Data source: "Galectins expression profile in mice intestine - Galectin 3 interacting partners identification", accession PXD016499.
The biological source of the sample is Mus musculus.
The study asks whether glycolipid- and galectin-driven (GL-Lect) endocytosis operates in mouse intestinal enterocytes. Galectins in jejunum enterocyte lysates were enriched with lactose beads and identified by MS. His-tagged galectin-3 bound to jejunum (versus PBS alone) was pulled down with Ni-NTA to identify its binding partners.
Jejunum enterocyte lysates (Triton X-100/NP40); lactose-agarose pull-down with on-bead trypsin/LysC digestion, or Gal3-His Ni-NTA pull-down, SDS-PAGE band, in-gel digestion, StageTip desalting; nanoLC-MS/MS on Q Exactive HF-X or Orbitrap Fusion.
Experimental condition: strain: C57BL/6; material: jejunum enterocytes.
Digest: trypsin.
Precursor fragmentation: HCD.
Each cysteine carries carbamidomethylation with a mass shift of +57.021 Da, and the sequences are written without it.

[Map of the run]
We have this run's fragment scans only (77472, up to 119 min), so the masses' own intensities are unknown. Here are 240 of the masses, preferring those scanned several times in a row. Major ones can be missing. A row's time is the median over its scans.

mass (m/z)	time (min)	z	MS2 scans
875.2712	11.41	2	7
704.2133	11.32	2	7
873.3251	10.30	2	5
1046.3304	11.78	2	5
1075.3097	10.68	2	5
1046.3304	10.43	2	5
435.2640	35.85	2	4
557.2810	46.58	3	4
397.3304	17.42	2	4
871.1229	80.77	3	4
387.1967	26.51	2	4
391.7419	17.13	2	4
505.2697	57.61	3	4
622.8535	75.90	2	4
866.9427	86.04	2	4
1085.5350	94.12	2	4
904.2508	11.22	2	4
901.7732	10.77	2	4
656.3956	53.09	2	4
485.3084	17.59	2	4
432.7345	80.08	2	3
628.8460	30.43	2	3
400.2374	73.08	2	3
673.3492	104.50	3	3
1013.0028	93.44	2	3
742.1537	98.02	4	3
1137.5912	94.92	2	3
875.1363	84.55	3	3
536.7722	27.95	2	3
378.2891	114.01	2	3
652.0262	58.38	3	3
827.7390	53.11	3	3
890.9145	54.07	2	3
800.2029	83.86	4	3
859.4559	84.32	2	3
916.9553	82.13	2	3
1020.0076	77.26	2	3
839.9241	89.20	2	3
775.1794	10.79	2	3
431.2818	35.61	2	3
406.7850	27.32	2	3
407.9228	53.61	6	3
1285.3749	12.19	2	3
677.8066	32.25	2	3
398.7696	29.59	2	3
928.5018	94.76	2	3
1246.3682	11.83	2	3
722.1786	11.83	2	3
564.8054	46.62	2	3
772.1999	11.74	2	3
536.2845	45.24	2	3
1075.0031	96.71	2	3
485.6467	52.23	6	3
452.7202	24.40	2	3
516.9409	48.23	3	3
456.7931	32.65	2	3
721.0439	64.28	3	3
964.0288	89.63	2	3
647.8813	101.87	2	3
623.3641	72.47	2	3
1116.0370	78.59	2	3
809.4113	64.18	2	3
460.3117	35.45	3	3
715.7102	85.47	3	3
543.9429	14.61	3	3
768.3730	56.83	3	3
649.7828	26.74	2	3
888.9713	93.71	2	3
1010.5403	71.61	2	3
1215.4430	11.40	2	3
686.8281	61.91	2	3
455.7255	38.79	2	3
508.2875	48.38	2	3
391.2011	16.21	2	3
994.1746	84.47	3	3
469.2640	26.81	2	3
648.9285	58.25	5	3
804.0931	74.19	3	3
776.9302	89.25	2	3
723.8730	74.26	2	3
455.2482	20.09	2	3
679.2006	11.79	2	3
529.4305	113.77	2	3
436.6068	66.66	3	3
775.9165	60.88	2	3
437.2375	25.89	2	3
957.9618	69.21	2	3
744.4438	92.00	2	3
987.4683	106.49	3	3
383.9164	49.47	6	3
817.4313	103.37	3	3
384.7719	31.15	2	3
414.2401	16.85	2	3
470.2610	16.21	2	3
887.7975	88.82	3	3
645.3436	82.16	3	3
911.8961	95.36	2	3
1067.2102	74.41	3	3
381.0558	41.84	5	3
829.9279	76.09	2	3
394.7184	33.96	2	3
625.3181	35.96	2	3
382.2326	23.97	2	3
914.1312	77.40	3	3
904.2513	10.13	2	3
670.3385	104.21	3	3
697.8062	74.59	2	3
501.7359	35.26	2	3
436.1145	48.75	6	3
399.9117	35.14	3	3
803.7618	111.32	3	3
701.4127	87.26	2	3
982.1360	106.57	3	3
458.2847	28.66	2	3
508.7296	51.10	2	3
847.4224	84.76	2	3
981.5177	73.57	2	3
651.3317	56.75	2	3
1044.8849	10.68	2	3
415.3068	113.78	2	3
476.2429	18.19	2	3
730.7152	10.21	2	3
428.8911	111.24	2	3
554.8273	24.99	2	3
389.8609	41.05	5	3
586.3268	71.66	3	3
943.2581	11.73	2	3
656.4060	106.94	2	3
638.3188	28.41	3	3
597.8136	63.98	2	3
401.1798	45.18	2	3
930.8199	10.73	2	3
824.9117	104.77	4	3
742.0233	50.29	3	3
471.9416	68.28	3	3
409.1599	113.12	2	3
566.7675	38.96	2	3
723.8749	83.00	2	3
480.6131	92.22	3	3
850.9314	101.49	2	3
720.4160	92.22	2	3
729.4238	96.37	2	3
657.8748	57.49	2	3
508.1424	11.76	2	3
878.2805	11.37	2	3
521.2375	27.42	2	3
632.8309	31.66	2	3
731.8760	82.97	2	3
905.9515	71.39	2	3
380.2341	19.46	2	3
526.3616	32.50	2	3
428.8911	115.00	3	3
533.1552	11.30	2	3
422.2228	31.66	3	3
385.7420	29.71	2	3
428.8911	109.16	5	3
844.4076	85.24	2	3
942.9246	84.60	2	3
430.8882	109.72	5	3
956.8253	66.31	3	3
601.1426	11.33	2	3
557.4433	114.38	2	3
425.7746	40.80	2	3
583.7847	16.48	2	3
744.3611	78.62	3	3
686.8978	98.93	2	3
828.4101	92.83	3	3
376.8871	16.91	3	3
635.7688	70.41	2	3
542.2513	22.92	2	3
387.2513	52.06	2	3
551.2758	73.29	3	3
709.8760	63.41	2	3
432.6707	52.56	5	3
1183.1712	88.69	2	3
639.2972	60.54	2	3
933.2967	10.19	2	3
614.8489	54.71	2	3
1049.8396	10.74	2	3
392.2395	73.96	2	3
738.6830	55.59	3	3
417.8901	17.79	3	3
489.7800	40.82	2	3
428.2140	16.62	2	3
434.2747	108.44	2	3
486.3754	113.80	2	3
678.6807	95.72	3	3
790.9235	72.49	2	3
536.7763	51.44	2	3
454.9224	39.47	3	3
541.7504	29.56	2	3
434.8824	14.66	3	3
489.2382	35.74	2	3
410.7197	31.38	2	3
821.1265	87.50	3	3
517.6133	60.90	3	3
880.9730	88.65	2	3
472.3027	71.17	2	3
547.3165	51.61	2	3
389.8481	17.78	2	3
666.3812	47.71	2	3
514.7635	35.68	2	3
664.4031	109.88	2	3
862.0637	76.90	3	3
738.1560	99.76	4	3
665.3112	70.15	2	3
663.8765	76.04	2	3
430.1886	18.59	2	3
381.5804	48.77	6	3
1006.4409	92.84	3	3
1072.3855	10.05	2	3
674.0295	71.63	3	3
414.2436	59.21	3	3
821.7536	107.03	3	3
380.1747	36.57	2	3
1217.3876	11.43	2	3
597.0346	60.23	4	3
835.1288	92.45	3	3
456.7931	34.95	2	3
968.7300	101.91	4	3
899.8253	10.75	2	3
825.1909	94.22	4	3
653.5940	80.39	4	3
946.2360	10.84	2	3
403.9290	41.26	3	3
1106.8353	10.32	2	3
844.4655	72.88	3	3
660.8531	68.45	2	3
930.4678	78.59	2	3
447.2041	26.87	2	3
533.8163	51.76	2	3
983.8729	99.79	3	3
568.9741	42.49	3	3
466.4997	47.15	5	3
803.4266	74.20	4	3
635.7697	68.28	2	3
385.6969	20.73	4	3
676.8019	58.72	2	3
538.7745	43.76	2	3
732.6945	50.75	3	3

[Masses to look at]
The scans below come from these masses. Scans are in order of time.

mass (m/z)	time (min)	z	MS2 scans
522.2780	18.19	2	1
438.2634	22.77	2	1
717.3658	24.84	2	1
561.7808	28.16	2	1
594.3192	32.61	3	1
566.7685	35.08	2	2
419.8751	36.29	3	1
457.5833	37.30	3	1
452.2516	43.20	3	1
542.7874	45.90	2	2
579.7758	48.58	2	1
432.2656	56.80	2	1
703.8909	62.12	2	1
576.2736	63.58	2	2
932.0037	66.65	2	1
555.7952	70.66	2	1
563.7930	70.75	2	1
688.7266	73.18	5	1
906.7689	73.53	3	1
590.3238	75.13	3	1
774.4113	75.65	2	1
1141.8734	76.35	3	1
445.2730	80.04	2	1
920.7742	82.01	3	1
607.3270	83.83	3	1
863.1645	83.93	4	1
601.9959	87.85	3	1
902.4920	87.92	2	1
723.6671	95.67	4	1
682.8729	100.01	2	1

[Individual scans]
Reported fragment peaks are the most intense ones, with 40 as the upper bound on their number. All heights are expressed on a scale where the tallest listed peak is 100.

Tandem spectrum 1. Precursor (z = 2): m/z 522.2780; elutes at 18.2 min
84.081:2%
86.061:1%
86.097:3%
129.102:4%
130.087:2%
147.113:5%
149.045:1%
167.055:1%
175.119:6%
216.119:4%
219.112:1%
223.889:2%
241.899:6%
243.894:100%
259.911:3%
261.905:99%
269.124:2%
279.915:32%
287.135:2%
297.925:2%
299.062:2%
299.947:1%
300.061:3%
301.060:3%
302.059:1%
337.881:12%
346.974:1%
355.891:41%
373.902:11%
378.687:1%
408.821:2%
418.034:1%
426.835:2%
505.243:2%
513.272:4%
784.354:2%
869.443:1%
Interpreted peaks: 147.113 (y1), 784.354 (b6), 129.102 (y1-H2O), 130.087 (y1-NH3), 86.061 (a1), 513.272 (parent-H2O^2+), 84.081 (immonium K-NH3), 86.097 (immonium L/I)
Putative peptide: [Delta:H(2)C(2)]-SQEREQIK
Estimated confidence: 0.35
Other possibilities: another sequence or form, probability 0.65

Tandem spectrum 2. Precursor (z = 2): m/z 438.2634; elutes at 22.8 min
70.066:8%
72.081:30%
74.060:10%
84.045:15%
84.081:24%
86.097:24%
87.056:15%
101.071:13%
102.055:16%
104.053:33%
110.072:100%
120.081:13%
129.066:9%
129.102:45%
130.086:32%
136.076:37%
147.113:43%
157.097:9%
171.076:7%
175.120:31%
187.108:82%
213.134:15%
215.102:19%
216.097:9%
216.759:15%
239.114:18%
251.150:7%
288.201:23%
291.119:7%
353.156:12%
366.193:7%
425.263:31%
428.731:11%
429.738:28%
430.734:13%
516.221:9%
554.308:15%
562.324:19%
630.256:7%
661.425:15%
Interpreted peaks: 147.113 (y1), 661.425 (y6), 215.102 (b2), 129.102 (y1-H2O), 130.086 (y1-NH3), 187.108 (a2), 72.081 (immonium V), 74.060 (immonium T), 84.081 (immonium K-NH3), 86.097 (immonium L/I)
Putative peptide: DVATTLKK
Estimated confidence: 0.85
Other possibilities: another sequence or form, probability 0.15
Probably mixed in: HTNYNMEHIR (3+), giving 175.120 (y1), 239.114 (b2), 288.201 (y2), 353.156 (b3), 425.263 (y3), 516.221 (b4), 554.308 (y4)

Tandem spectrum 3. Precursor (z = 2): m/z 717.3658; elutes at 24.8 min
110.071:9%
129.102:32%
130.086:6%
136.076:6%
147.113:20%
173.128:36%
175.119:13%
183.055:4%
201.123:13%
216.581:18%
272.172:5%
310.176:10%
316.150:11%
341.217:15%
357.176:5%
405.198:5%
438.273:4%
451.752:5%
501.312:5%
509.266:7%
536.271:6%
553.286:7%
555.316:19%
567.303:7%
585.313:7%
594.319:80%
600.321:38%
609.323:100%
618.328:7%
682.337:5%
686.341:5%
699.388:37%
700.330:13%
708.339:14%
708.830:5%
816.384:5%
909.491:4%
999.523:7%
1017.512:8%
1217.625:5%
Interpreted peaks: no ion series assigned
Putative peptide: no confident match

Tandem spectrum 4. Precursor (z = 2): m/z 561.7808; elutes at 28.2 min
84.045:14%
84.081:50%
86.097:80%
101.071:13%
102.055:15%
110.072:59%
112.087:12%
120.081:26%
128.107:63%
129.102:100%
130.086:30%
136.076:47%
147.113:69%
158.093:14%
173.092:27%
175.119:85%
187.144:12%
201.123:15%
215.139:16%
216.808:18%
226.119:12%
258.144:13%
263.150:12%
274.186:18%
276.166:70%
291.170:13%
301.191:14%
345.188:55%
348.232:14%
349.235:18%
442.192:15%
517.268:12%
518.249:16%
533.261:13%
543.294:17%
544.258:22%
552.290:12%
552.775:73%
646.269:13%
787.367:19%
Interpreted peaks: 175.119 (y1), 276.166 (y2), 533.261 (y4), 345.188 (y5^2+), 158.093 (y1-NH3), 787.367 (y6-NH3), 128.107 (a1), 291.170 (a2), 552.775 (parent-H2O^2+), 84.045 (immonium E-H2O), 86.097 (immonium L/I), 101.071 (immonium Q), 102.055 (immonium E), 112.087 (immonium R-NH3), 136.076 (immonium Y)
Putative peptide: [Acetyl]-IYDREQTR
Estimated confidence: 0.85
Other possibilities: another sequence or form, probability 0.15

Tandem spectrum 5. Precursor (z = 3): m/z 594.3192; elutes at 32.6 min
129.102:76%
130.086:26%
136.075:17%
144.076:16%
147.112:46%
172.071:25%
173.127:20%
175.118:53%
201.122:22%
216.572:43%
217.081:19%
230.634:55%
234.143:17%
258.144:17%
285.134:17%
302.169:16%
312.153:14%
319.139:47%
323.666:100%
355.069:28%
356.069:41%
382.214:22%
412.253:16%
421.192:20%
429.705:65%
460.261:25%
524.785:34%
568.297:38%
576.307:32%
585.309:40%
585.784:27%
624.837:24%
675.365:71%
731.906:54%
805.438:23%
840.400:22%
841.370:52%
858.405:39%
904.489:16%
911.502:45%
Interpreted peaks: 147.112 (y1), 412.253 (y4), 911.502 (y9), 524.785 (y10^2+), 568.297 (y11^2+), 624.837 (y12^2+), 675.365 (y13^2+), 731.906 (y14^2+), 805.438 (y15^2+), 172.071 (b2), 319.139 (b3), 129.102 (y1-H2O), 130.086 (y1-NH3), 201.122 (y2-NH3), 144.076 (a2), 302.169 (int. TIS)
Putative peptide: NGFLTISHGTANRPPAK
Estimated confidence: 0.99

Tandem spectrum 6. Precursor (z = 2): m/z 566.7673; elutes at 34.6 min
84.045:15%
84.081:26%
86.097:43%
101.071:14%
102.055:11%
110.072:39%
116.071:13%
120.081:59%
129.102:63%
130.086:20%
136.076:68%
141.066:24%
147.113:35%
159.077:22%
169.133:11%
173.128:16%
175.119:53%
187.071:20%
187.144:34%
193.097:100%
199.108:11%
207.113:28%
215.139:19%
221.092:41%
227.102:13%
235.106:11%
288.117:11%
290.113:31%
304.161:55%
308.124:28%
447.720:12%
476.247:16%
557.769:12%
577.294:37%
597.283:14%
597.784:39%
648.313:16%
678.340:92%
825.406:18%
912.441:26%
Interpreted peaks: 175.119 (y1), 304.161 (y2), 476.247 (y4), 577.294 (y5), 678.340 (y6), 825.406 (y7), 912.441 (y8), 221.092 (b2), 308.124 (b3), 447.720 (y8-H2O^2+), 290.113 (b3-H2O), 193.097 (a2), 207.113 (int. SF-CO), 235.106 (int. SF), 84.045 (immonium E-H2O), 102.055 (immonium E), 120.081 (immonium F), 136.076 (immonium Y)
Putative peptide: GYSFTTTAER
Estimated confidence: 0.99

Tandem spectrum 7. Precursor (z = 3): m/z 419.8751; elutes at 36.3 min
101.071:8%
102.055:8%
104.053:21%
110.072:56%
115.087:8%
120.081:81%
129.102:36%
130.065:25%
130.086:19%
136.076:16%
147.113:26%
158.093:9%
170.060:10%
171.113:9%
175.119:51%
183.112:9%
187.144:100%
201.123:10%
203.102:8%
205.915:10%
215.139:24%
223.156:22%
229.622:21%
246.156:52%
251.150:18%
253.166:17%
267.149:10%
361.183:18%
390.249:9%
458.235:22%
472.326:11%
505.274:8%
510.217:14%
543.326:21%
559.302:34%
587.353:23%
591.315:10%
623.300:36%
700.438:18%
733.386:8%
Interpreted peaks: 147.113 (y1), 390.249 (y3), 505.274 (y4), 733.386 (y6), 129.102 (y1-H2O), 130.086 (y1-NH3), 267.149 (a2), 102.055 (immonium E), 120.081 (immonium F)
Putative peptide: FFTEEVDSRK
Estimated confidence: 0.90

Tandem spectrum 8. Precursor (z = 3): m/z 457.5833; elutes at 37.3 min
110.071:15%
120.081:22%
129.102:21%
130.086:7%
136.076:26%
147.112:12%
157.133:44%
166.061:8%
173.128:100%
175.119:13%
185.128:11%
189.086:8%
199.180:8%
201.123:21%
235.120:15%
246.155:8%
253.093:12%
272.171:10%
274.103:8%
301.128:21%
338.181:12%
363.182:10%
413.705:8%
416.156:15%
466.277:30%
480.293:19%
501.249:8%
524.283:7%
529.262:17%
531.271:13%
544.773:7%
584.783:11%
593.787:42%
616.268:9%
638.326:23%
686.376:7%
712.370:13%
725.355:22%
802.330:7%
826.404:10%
Interpreted peaks: 147.112 (y1), 480.293 (y4), 531.271 (b4), 129.102 (y1-H2O), 130.086 (y1-NH3), 110.071 (immonium H), 120.081 (immonium F)
Putative peptide: RM[Oxidation]LNFNVPHVK
Estimated confidence: 0.90
Probably mixed in: SLYHDITGDTSGDYRK (4+), giving 201.123 (b2), 466.277 (y3), 501.249 (b4), 616.268 (b5), 638.326 (y5), 725.355 (y6), 826.404 (y7)

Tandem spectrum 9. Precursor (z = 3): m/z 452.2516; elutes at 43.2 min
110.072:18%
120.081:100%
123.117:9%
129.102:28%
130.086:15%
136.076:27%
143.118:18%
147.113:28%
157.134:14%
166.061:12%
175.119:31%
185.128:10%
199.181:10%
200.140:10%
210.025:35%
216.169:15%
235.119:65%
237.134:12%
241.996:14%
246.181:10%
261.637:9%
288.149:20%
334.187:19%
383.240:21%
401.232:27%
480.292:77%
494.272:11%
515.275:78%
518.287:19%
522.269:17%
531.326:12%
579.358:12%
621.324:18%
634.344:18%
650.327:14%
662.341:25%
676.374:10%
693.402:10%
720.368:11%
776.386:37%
Against scan 8, the neutral mass is about 16.00 Da lighter. Shared peaks include scan 8's y1 and y4. Shifted by that mass: scan 8's b4 to 515.275.
Interpreted peaks: 147.113 (y1), 246.181 (y2), 383.240 (y3), 480.292 (y4), 579.358 (y5), 693.402 (y6), 288.149 (b2), 401.232 (b3), 515.275 (b4), 662.341 (b5), 776.386 (b6), 129.102 (y1-H2O), 130.086 (y1-NH3), 676.374 (y6-NH3), 235.119 (int. PH), 237.134 (int. HV), 334.187 (int. VPH), 110.072 (immonium H), 120.081 (immonium F)
Putative peptide: RMLNFNVPHVK
Estimated confidence: 0.99

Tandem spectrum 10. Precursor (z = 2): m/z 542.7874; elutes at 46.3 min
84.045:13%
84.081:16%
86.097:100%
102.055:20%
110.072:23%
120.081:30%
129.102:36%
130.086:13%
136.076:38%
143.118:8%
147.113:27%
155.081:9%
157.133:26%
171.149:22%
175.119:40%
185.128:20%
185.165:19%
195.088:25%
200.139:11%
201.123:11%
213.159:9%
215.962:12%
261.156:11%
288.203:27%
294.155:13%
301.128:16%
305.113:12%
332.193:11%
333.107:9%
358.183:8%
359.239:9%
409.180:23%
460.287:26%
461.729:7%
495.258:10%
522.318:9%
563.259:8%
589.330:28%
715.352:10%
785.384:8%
Interpreted peaks: 147.113 (y1), 261.156 (y2), 332.193 (y3), 495.258 (y4), 185.128 (b2), 129.102 (y1-H2O), 130.086 (y1-NH3), 157.133 (a2), 84.045 (immonium E-H2O), 84.081 (immonium K-NH3), 86.097 (immonium L/I), 102.055 (immonium E), 136.076 (immonium Y)
Putative peptide: LAEYLYANK
Estimated confidence: 0.99
Probably mixed in: GHVDPGENDLETALR (3+), giving 175.119 (y1), 195.088 (b2), 288.203 (y2), 294.155 (b3), 359.239 (y3), 409.180 (b4), 460.287 (y4), 563.259 (b6), 589.330 (y5)

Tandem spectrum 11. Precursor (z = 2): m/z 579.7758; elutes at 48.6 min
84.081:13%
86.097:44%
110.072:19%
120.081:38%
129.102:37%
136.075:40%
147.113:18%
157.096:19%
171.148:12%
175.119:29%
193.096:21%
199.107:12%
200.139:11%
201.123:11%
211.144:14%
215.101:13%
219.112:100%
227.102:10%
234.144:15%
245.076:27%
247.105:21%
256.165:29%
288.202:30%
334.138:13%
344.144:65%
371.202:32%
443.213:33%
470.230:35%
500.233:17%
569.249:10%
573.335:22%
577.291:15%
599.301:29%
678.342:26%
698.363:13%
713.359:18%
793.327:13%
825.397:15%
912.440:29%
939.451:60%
Against scan 6, the neutral mass is about 26.02 Da heavier. Recurring here: that scan's y1, y5, y6, y7 and y8. Shifted by that mass: scan 6's b2 to 247.105, b3 to 334.138.
Interpreted peaks: 175.119 (y1), 577.291 (y5), 678.342 (y6), 825.397 (y7), 912.440 (y8), 247.105 (b2), 334.138 (b3), 219.112 (a2), 120.081 (immonium F), 136.075 (immonium Y)
Putative peptide: [Delta:H(2)C(2)]-GYSFTTTAER
Estimated confidence: 0.85
Other possibilities: another sequence or form, probability 0.15

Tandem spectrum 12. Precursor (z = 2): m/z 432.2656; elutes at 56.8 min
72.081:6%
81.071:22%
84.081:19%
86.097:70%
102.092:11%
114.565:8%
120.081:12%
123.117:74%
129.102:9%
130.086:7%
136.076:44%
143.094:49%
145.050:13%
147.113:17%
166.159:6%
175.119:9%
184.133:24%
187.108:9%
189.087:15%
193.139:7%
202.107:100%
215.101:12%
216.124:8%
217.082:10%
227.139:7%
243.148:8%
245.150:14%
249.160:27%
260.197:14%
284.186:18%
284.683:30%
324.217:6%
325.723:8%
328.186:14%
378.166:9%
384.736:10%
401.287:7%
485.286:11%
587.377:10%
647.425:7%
Interpreted peaks: 147.113 (y1), 260.197 (y2), 587.377 (y5), 129.102 (y1-H2O), 130.086 (y1-NH3), 249.160 (a2), 328.186 (int. DVL), 378.166 (int. YDV), 72.081 (immonium V), 84.081 (immonium K-NH3), 86.097 (immonium L/I), 136.076 (immonium Y)
Putative peptide: LYDVLIK
Estimated confidence: 0.98

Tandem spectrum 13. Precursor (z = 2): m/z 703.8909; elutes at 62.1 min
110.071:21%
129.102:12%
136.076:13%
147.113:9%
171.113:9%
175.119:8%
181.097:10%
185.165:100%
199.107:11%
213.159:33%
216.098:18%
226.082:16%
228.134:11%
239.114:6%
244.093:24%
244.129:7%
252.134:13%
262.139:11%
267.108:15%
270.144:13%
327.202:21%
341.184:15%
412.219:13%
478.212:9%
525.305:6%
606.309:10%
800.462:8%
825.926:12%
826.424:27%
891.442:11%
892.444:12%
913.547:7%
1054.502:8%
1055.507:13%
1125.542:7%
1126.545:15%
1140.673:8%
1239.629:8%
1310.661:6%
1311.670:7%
Interpreted peaks: 175.119 (y1), 800.462 (y7), 913.547 (y8), 1140.673 (y10), 267.108 (b2), 239.114 (a2), 110.071 (immonium H)
Putative peptide: HENIIGINDIIR
Estimated confidence: 0.90
Probably mixed in: VINEPTAAALAYGLDKSEDK (3+), giving 147.113 (y1), 213.159 (b2), 262.139 (y2), 327.202 (b3), 478.212 (y4), 606.309 (y5), 891.442 (y8), 1054.502 (y9), 1125.542 (y10)

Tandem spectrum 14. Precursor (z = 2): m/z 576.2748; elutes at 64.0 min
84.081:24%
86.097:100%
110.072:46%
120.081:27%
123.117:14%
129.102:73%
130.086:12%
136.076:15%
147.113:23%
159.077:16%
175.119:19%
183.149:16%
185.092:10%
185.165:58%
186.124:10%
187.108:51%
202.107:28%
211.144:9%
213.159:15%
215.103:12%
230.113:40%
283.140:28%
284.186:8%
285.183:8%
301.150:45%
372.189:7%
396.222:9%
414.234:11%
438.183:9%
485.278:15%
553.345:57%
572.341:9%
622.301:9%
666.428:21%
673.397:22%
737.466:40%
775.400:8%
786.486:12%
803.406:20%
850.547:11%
Interpreted peaks: 147.113 (y1), 438.183 (y3), 622.301 (y5), 215.103 (b2), 129.102 (y1-H2O), 130.086 (y1-NH3), 187.108 (a2), 84.081 (immonium K-NH3), 86.097 (immonium L/I)
Putative peptide: DVDSLALCMK
Estimated confidence: 0.90
Probably mixed in: SAAAIALPPIAR (2+), giving 159.077 (b2), 175.119 (y1), 230.113 (b3), 301.150 (b4), 414.234 (b5), 553.345 (y5), 666.428 (y6), 737.466 (y7), 850.547 (y8)

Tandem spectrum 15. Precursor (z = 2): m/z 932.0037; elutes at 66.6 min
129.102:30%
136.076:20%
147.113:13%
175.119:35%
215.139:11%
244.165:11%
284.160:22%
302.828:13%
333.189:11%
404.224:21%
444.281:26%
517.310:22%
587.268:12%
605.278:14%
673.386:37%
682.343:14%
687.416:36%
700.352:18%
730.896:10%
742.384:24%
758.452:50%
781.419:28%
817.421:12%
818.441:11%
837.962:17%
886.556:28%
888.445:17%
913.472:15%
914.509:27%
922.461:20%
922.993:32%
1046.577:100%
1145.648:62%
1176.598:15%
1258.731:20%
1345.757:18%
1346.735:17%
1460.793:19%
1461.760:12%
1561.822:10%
Interpreted peaks: 175.119 (y1), 333.189 (y3), 404.224 (y4), 517.310 (y5), 687.416 (y7), 758.452 (y8), 886.556 (y9), 1046.577 (y10), 1145.648 (y11), 1258.731 (y12), 1345.757 (y13), 673.386 (y13^2+), 1460.793 (y14), 730.896 (y14^2+), 1561.822 (y15), 781.419 (y15^2+), 837.962 (y16^2+), 605.278 (b6), 817.421 (b8), 1176.598 (b11), 284.160 (b3-H2O), 587.268 (b6-H2O), 700.352 (b7-H2O), 922.993 (parent-H2O^2+), 215.139 (int. TL)
Putative peptide: STLTDSLVCKAGIIASAR
Estimated confidence: 0.99

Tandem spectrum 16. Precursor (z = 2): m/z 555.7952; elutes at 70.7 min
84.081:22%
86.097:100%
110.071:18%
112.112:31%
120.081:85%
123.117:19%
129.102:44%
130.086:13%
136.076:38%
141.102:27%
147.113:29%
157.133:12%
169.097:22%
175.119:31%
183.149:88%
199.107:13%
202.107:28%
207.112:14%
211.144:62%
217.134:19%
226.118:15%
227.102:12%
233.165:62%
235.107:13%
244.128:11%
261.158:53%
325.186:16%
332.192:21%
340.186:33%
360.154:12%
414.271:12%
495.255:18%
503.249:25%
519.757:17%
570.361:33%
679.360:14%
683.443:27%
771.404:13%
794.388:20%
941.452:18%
Relative to scan 10, the neutral mass is about 26.02 Da heavier. The peaks in common include that scan's y1, y2, y3 and y4. Shifted by that mass: that scan's b2 to 211.144.
Interpreted peaks: 147.113 (y1), 261.158 (y2), 332.192 (y3), 495.255 (y4), 771.404 (y6), 211.144 (b2), 340.186 (b3), 503.249 (b4), 129.102 (y1-H2O), 130.086 (y1-NH3), 244.128 (y2-NH3), 112.112 (a1), 183.149 (a2), 207.112 (int. YA-CO), 235.107 (int. YA), 84.081 (immonium K-NH3), 86.097 (immonium L/I), 136.076 (immonium Y)
Putative peptide: [Delta:H(2)C(2)]-LAEYLYANK
Estimated confidence: 0.90

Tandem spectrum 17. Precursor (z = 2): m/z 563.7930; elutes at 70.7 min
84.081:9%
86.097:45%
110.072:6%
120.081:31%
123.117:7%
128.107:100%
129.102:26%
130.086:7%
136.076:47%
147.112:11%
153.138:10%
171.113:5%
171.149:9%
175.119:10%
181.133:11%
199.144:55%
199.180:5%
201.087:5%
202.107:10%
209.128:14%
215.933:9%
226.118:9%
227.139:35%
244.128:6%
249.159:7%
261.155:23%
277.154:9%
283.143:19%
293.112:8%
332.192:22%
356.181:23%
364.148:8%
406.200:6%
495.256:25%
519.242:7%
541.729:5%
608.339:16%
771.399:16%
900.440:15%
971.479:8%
Against scan 10, the neutral mass is about 42.01 Da heavier. The peaks in common include that scan's y1, y2, y3 and y4. Moved by the same mass: that scan's b2 to 227.139.
Interpreted peaks: 147.112 (y1), 261.155 (y2), 332.192 (y3), 495.256 (y4), 608.339 (y5), 771.399 (y6), 900.440 (y7), 971.479 (y8), 227.139 (b2), 356.181 (b3), 519.242 (b4), 129.102 (y1-H2O), 130.086 (y1-NH3), 244.128 (y2-NH3), 209.128 (b2-H2O), 128.107 (a1), 199.144 (a2), 201.087 (int. AE), 249.159 (int. YL-CO), 277.154 (int. YL), 293.112 (int. EY), 364.148 (int. AEY), 84.081 (immonium K-NH3), 86.097 (immonium L/I), 136.076 (immonium Y)
Putative peptide: [Acetyl]-LAEYLYANK
Estimated confidence: 0.85
Other possibilities: another sequence or form, probability 0.15

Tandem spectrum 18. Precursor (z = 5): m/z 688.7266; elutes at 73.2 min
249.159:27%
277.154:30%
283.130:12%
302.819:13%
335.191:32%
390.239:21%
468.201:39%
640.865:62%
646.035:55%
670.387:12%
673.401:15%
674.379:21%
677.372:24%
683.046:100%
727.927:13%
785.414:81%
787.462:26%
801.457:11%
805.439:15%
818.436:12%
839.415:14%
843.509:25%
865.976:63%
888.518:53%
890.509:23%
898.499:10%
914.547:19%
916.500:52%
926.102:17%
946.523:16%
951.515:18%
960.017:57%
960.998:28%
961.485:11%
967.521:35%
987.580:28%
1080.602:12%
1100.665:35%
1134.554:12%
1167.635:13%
Interpreted peaks: 926.102 (y24^3+), 468.201 (b4), 283.130 (b5^2+)
Putative peptide: HACVPVDFEEVHVSSNADEEDIRNAIM[Oxidation]AIR
Estimated confidence: 0.60
Other possibilities: another sequence or form, probability 0.40
Probably mixed in: YILVTGGVISGIGK (2+), giving 277.154 (b2), 390.239 (b3), 787.462 (y9), 888.518 (y10), 987.580 (y11), 1100.665 (y12)

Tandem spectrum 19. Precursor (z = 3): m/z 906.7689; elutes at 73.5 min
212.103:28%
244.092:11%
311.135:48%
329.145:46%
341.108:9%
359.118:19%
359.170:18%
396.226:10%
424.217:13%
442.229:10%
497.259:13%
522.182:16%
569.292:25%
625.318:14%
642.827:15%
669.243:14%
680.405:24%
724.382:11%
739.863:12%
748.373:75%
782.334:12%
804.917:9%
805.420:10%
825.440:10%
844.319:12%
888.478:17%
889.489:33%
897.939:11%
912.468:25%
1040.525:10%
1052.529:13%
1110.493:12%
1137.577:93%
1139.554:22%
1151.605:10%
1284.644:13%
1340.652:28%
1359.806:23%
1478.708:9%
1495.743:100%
Interpreted peaks: 497.259 (y5), 625.318 (y6), 724.382 (y7), 825.440 (y8), 912.468 (y9), 1040.525 (y10), 1137.577 (y11), 569.292 (y11^2+), 1284.644 (y12), 642.827 (y12^2+), 1495.743 (y14), 748.373 (y14^2+), 804.917 (y15^2+), 329.145 (b3), 442.229 (b4), 1478.708 (y14-NH3), 739.863 (y14-NH3^2+), 311.135 (b3-H2O), 424.217 (b4-H2O), 212.103 (int. PN), 244.092 (int. NE), 359.170 (int. PNF), 522.182 (int. DYNE), 805.420 (y15^2+ isotope)
Putative peptide: EAQIFDYNEIPNFPQSTVQGHAGR
Estimated confidence: 0.99

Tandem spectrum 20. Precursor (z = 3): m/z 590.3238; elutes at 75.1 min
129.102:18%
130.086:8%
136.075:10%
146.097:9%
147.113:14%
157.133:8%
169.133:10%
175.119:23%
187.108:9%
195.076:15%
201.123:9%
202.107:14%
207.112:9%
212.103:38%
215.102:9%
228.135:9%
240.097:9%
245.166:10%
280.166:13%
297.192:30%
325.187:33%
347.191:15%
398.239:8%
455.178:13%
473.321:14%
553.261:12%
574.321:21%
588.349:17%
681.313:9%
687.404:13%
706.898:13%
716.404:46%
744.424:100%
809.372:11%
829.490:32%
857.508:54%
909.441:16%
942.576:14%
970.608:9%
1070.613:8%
Interpreted peaks: 175.119 (y1), 473.321 (y4), 588.349 (y5), 716.404 (y6), 829.490 (y7), 942.576 (y8), 706.898 (y12^2+), 240.097 (b2-H2O), 455.178 (b4-NH3), 553.261 (b5-H2O)
Putative peptide: QEVDVQQLIQDAVKR
Estimated confidence: 0.99

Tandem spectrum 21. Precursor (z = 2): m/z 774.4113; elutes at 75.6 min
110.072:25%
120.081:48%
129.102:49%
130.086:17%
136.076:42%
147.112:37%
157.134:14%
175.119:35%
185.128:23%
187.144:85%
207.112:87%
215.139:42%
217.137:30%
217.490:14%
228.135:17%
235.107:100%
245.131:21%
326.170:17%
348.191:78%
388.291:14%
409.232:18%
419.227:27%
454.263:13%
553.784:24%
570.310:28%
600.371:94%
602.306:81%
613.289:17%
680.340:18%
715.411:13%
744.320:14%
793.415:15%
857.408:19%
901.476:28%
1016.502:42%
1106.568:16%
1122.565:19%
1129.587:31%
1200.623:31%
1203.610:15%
Interpreted peaks: 147.112 (y1), 388.291 (y3), 600.371 (y5), 901.476 (y7), 1016.502 (y8), 1129.587 (y9), 1200.623 (y10), 235.107 (b2), 348.191 (b3), 419.227 (b4), 129.102 (y1-H2O), 130.086 (y1-NH3), 207.112 (a2), 157.134 (int. LA-CO), 185.128 (int. LA), 326.170 (int. PDL), 454.263 (int. PDLK), 120.081 (immonium F)
Putative peptide: SFLALDWDPDLKK
Estimated confidence: 0.99

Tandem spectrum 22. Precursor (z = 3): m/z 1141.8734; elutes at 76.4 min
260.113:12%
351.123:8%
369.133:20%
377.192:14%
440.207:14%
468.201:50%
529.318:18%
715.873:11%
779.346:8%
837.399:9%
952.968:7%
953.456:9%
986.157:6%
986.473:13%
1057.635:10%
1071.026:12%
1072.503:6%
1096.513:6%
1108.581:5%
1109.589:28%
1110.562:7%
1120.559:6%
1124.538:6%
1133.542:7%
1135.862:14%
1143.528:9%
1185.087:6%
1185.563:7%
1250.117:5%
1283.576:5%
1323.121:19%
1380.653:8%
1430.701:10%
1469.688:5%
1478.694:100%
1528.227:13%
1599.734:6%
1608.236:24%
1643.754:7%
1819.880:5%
Interpreted peaks: 1057.635 (y9), 529.318 (y9^2+), 715.873 (y12^2+), 952.968 (y17^2+), 1071.026 (y19^2+), 1120.559 (y20^2+), 1185.087 (y21^2+), 1323.121 (y23^2+), 1380.653 (y24^2+), 1478.694 (y26^2+), 1528.227 (y27^2+), 1608.236 (y28^2+), 1072.503 (y28^3+), 1643.754 (y29^2+), 369.133 (b3), 468.201 (b4), 779.346 (b7), 1283.576 (b11), 1469.688 (y26-H2O^2+), 1599.734 (y28-NH3^2+), 351.123 (b3-H2O), 440.207 (a4), 1135.862 (parent-H2O^3+)
Putative peptide: HACVPVDFEEVHVSSNADEEDIRNAIMAIR
Estimated confidence: 0.90

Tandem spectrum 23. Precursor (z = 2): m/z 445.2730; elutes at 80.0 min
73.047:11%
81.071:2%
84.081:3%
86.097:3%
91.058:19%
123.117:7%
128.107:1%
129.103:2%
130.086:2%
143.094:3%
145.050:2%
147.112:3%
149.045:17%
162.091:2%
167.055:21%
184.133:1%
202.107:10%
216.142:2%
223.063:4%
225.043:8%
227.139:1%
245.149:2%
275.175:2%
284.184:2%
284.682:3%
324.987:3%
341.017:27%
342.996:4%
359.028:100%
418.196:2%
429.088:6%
Interpreted peaks: 147.112 (y1), 418.196 (b3), 129.103 (y1-H2O), 130.086 (y1-NH3), 275.175 (a2), 84.081 (immonium K-NH3), 86.097 (immonium L/I)
Putative peptide: [Delta:H(2)C(2)]-LYDVLIK
Estimated confidence: 0.25
Other possibilities: another sequence or form, probability 0.75

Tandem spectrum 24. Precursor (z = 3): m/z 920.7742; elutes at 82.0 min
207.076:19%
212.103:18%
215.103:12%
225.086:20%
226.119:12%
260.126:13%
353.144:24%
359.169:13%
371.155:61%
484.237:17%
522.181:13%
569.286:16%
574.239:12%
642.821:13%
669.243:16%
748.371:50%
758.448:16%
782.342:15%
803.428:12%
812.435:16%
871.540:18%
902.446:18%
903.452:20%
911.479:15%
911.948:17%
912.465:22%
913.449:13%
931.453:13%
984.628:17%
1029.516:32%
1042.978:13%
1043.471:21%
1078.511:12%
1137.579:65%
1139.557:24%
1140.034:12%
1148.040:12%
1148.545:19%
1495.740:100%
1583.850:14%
Interpreted peaks: 912.465 (y9), 1137.579 (y11), 569.286 (y11^2+), 642.821 (y12^2+), 1495.740 (y14), 748.371 (y14^2+), 371.155 (b3), 484.237 (b4), 225.086 (b2-H2O), 353.144 (b3-H2O), 215.103 (a2), 212.103 (int. PN), 226.119 (int. PQ), 359.169 (int. PNF), 522.181 (int. DYNE)
Putative peptide: [Acetyl]-EAQIFDYNEIPNFPQSTVQGHAGR
Estimated confidence: 0.35
Other possibilities: another sequence or form, probability 0.65

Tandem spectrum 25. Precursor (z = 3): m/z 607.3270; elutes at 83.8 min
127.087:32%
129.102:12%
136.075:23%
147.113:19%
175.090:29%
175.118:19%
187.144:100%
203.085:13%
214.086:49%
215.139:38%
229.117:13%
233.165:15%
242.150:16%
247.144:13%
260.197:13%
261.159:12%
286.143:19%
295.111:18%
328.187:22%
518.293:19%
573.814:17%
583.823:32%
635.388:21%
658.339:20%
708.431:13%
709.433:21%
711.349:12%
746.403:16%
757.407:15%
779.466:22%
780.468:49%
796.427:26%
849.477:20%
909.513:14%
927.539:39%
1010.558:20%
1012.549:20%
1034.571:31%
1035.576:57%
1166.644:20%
Interpreted peaks: 175.118 (y1), 658.339 (y5), 757.407 (y6), 1166.644 (y10), 583.823 (y10^2+), 295.111 (b2)
Putative peptide: FM[Oxidation]FVIPALQVAHFQR
Estimated confidence: 0.75
Other possibilities: another sequence or form, probability 0.25

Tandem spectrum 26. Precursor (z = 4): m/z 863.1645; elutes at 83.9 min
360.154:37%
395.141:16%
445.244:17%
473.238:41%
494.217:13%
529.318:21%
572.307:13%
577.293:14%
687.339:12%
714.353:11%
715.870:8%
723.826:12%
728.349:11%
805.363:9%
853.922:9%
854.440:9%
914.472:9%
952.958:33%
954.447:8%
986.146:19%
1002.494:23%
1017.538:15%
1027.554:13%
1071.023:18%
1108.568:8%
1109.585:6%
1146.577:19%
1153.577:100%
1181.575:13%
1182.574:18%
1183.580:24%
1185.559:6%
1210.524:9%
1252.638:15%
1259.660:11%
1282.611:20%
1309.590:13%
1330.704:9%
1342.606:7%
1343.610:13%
Interpreted peaks: 529.318 (y9^2+), 715.870 (y12^2+), 952.958 (y17^2+), 1002.494 (y18^2+), 1071.023 (y19^2+), 714.353 (y19^3+), 986.146 (y26^3+), 494.217 (b4), 805.363 (b7), 1210.524 (b10), 1309.590 (b11), 723.826 (b12^2+)
Putative peptide: [Delta:H(2)C(2)]-HACVPVDFEEVHVSSNADEEDIRNAIMAIR
Estimated confidence: 0.35
Other possibilities: another sequence or form, probability 0.65

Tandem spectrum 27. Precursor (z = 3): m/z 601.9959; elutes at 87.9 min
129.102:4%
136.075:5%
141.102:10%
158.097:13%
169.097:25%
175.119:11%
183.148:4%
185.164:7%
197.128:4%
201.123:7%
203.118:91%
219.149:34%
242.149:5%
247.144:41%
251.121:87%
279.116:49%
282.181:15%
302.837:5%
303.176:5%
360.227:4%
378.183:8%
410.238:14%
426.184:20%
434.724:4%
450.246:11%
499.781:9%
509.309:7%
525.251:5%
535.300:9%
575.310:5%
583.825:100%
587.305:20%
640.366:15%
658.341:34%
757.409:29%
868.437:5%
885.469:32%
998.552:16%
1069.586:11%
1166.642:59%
Interpreted peaks: 175.119 (y1), 303.176 (y2), 450.246 (y3), 587.305 (y4), 658.341 (y5), 757.409 (y6), 885.469 (y7), 998.552 (y8), 499.781 (y8^2+), 1069.586 (y9), 535.300 (y9^2+), 1166.642 (y10), 583.825 (y10^2+), 640.366 (y11^2+), 279.116 (b2), 426.184 (b3), 525.251 (b4), 868.437 (y7-NH3), 434.724 (y7-NH3^2+), 575.310 (y10-NH3^2+), 251.121 (a2), 141.102 (int. PA-CO), 169.097 (int. PA), 219.149 (int. FV-CO), 242.149 (int. LQ), 247.144 (int. FV), 282.181 (int. IPA), 360.227 (int. FVI), 378.183 (int. MFV), 410.238 (int. PALQ), 509.309 (int. PALQV)
Putative peptide: FMFVIPALQVAHFQR
Estimated confidence: 0.99

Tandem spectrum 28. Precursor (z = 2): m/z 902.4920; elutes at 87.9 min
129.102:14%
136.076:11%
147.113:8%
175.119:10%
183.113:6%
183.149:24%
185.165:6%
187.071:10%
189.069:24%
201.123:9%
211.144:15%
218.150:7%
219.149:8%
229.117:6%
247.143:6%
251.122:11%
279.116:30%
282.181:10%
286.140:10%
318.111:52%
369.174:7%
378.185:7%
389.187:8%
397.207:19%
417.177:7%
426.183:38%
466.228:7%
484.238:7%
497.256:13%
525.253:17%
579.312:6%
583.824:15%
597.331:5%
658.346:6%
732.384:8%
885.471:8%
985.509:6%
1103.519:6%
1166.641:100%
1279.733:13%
Same neutral mass as scan 27, at another charge and at about the same time. Shared peaks include that scan's b2, b3, b4, y1, y5, y7, y10 and y10^2+.
Interpreted peaks: 175.119 (y1), 658.346 (y5), 885.471 (y7), 1166.641 (y10), 583.824 (y10^2+), 1279.733 (y11), 279.116 (b2), 426.183 (b3), 525.253 (b4), 251.122 (a2), 497.256 (a4), 183.149 (int. IP-CO), 211.144 (int. IP), 219.149 (int. FV-CO), 247.143 (int. FV), 282.181 (int. IPA), 378.185 (int. MFV)
Putative peptide: FMFVIPALQVAHFQR
Estimated confidence: 0.99

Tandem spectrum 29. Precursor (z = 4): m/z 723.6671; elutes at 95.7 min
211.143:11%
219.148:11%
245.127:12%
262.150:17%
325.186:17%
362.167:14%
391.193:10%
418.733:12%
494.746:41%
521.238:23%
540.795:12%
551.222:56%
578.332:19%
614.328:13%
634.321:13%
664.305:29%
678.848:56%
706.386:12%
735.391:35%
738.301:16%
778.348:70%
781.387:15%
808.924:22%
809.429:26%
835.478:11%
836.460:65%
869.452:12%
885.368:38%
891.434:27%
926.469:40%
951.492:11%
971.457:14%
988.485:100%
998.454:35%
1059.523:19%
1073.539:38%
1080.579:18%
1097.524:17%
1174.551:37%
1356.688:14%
Interpreted peaks: 578.332 (y5), 835.478 (y8), 325.186 (b4-H2O)
Putative peptide: ALASVLLQDHIRDLDVVVVSVAGAFRK
Estimated confidence: 0.60
Other possibilities: another sequence or form, probability 0.40
Probably mixed in: KIHESAGLPFFEIFVDAPLNICESR (4+), giving 262.150 (y2), 391.193 (y3), 551.222 (y4), 664.305 (y5), 778.348 (y6), 836.460 (b8), 891.434 (y7), 988.485 (y8), 1059.523 (y9), 1080.579 (b10), 1174.551 (y10), 1356.688 (b12)

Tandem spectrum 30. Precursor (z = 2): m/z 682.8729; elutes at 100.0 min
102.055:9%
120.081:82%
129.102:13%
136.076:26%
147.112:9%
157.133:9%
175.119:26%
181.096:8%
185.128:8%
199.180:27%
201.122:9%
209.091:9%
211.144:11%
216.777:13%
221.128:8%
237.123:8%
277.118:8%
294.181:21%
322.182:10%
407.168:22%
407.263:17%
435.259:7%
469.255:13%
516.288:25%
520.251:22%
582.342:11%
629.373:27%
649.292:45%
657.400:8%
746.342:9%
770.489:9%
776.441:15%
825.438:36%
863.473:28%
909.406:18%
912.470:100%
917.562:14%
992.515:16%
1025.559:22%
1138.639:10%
Interpreted peaks: 175.119 (y1), 469.255 (y3), 582.342 (y4), 825.438 (y6), 912.470 (y7), 1025.559 (y8), 1138.639 (y9), 209.091 (b2-H2O), 435.259 (b4-H2O), 102.055 (a1), 201.122 (int. IS), 211.144 (int. PL), 120.081 (immonium F)
Putative peptide: EPLISGWLFFR
Estimated confidence: 0.99

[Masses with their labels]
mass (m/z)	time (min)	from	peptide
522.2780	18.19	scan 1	[Delta:H(2)C(2)]-SQEREQIK (only a guess)
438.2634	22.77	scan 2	DVATTLKK
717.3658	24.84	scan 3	unlabelled
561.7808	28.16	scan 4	[Acetyl]-IYDREQTR
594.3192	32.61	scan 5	NGFLTISHGTANRPPAK
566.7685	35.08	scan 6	GYSFTTTAER
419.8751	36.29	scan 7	FFTEEVDSRK
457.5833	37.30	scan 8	RM[Oxidation]LNFNVPHVK
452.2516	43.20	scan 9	RMLNFNVPHVK
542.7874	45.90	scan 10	LAEYLYANK
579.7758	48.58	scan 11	[Delta:H(2)C(2)]-GYSFTTTAER
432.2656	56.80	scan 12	LYDVLIK
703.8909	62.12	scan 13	HENIIGINDIIR
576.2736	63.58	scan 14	DVDSLALCMK
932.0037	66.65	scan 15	STLTDSLVCKAGIIASAR
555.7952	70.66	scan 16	[Delta:H(2)C(2)]-LAEYLYANK
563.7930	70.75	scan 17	[Acetyl]-LAEYLYANK
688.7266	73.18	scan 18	HACVPVDFEEVHVSSNADEEDIRNAIM[Oxidation]AIR (uncertain)
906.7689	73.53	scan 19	EAQIFDYNEIPNFPQSTVQGHAGR
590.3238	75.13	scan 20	QEVDVQQLIQDAVKR
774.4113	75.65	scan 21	SFLALDWDPDLKK
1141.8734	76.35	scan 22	HACVPVDFEEVHVSSNADEEDIRNAIMAIR
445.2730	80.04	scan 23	[Delta:H(2)C(2)]-LYDVLIK (only a guess)
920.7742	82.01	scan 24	[Acetyl]-EAQIFDYNEIPNFPQSTVQGHAGR (only a guess)
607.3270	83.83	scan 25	FM[Oxidation]FVIPALQVAHFQR (uncertain)
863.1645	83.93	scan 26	[Delta:H(2)C(2)]-HACVPVDFEEVHVSSNADEEDIRNAIMAIR (only a guess)
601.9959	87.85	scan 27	FMFVIPALQVAHFQR
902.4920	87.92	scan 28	FMFVIPALQVAHFQR
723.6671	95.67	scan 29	ALASVLLQDHIRDLDVVVVSVAGAFRK (uncertain)
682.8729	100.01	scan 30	EPLISGWLFFR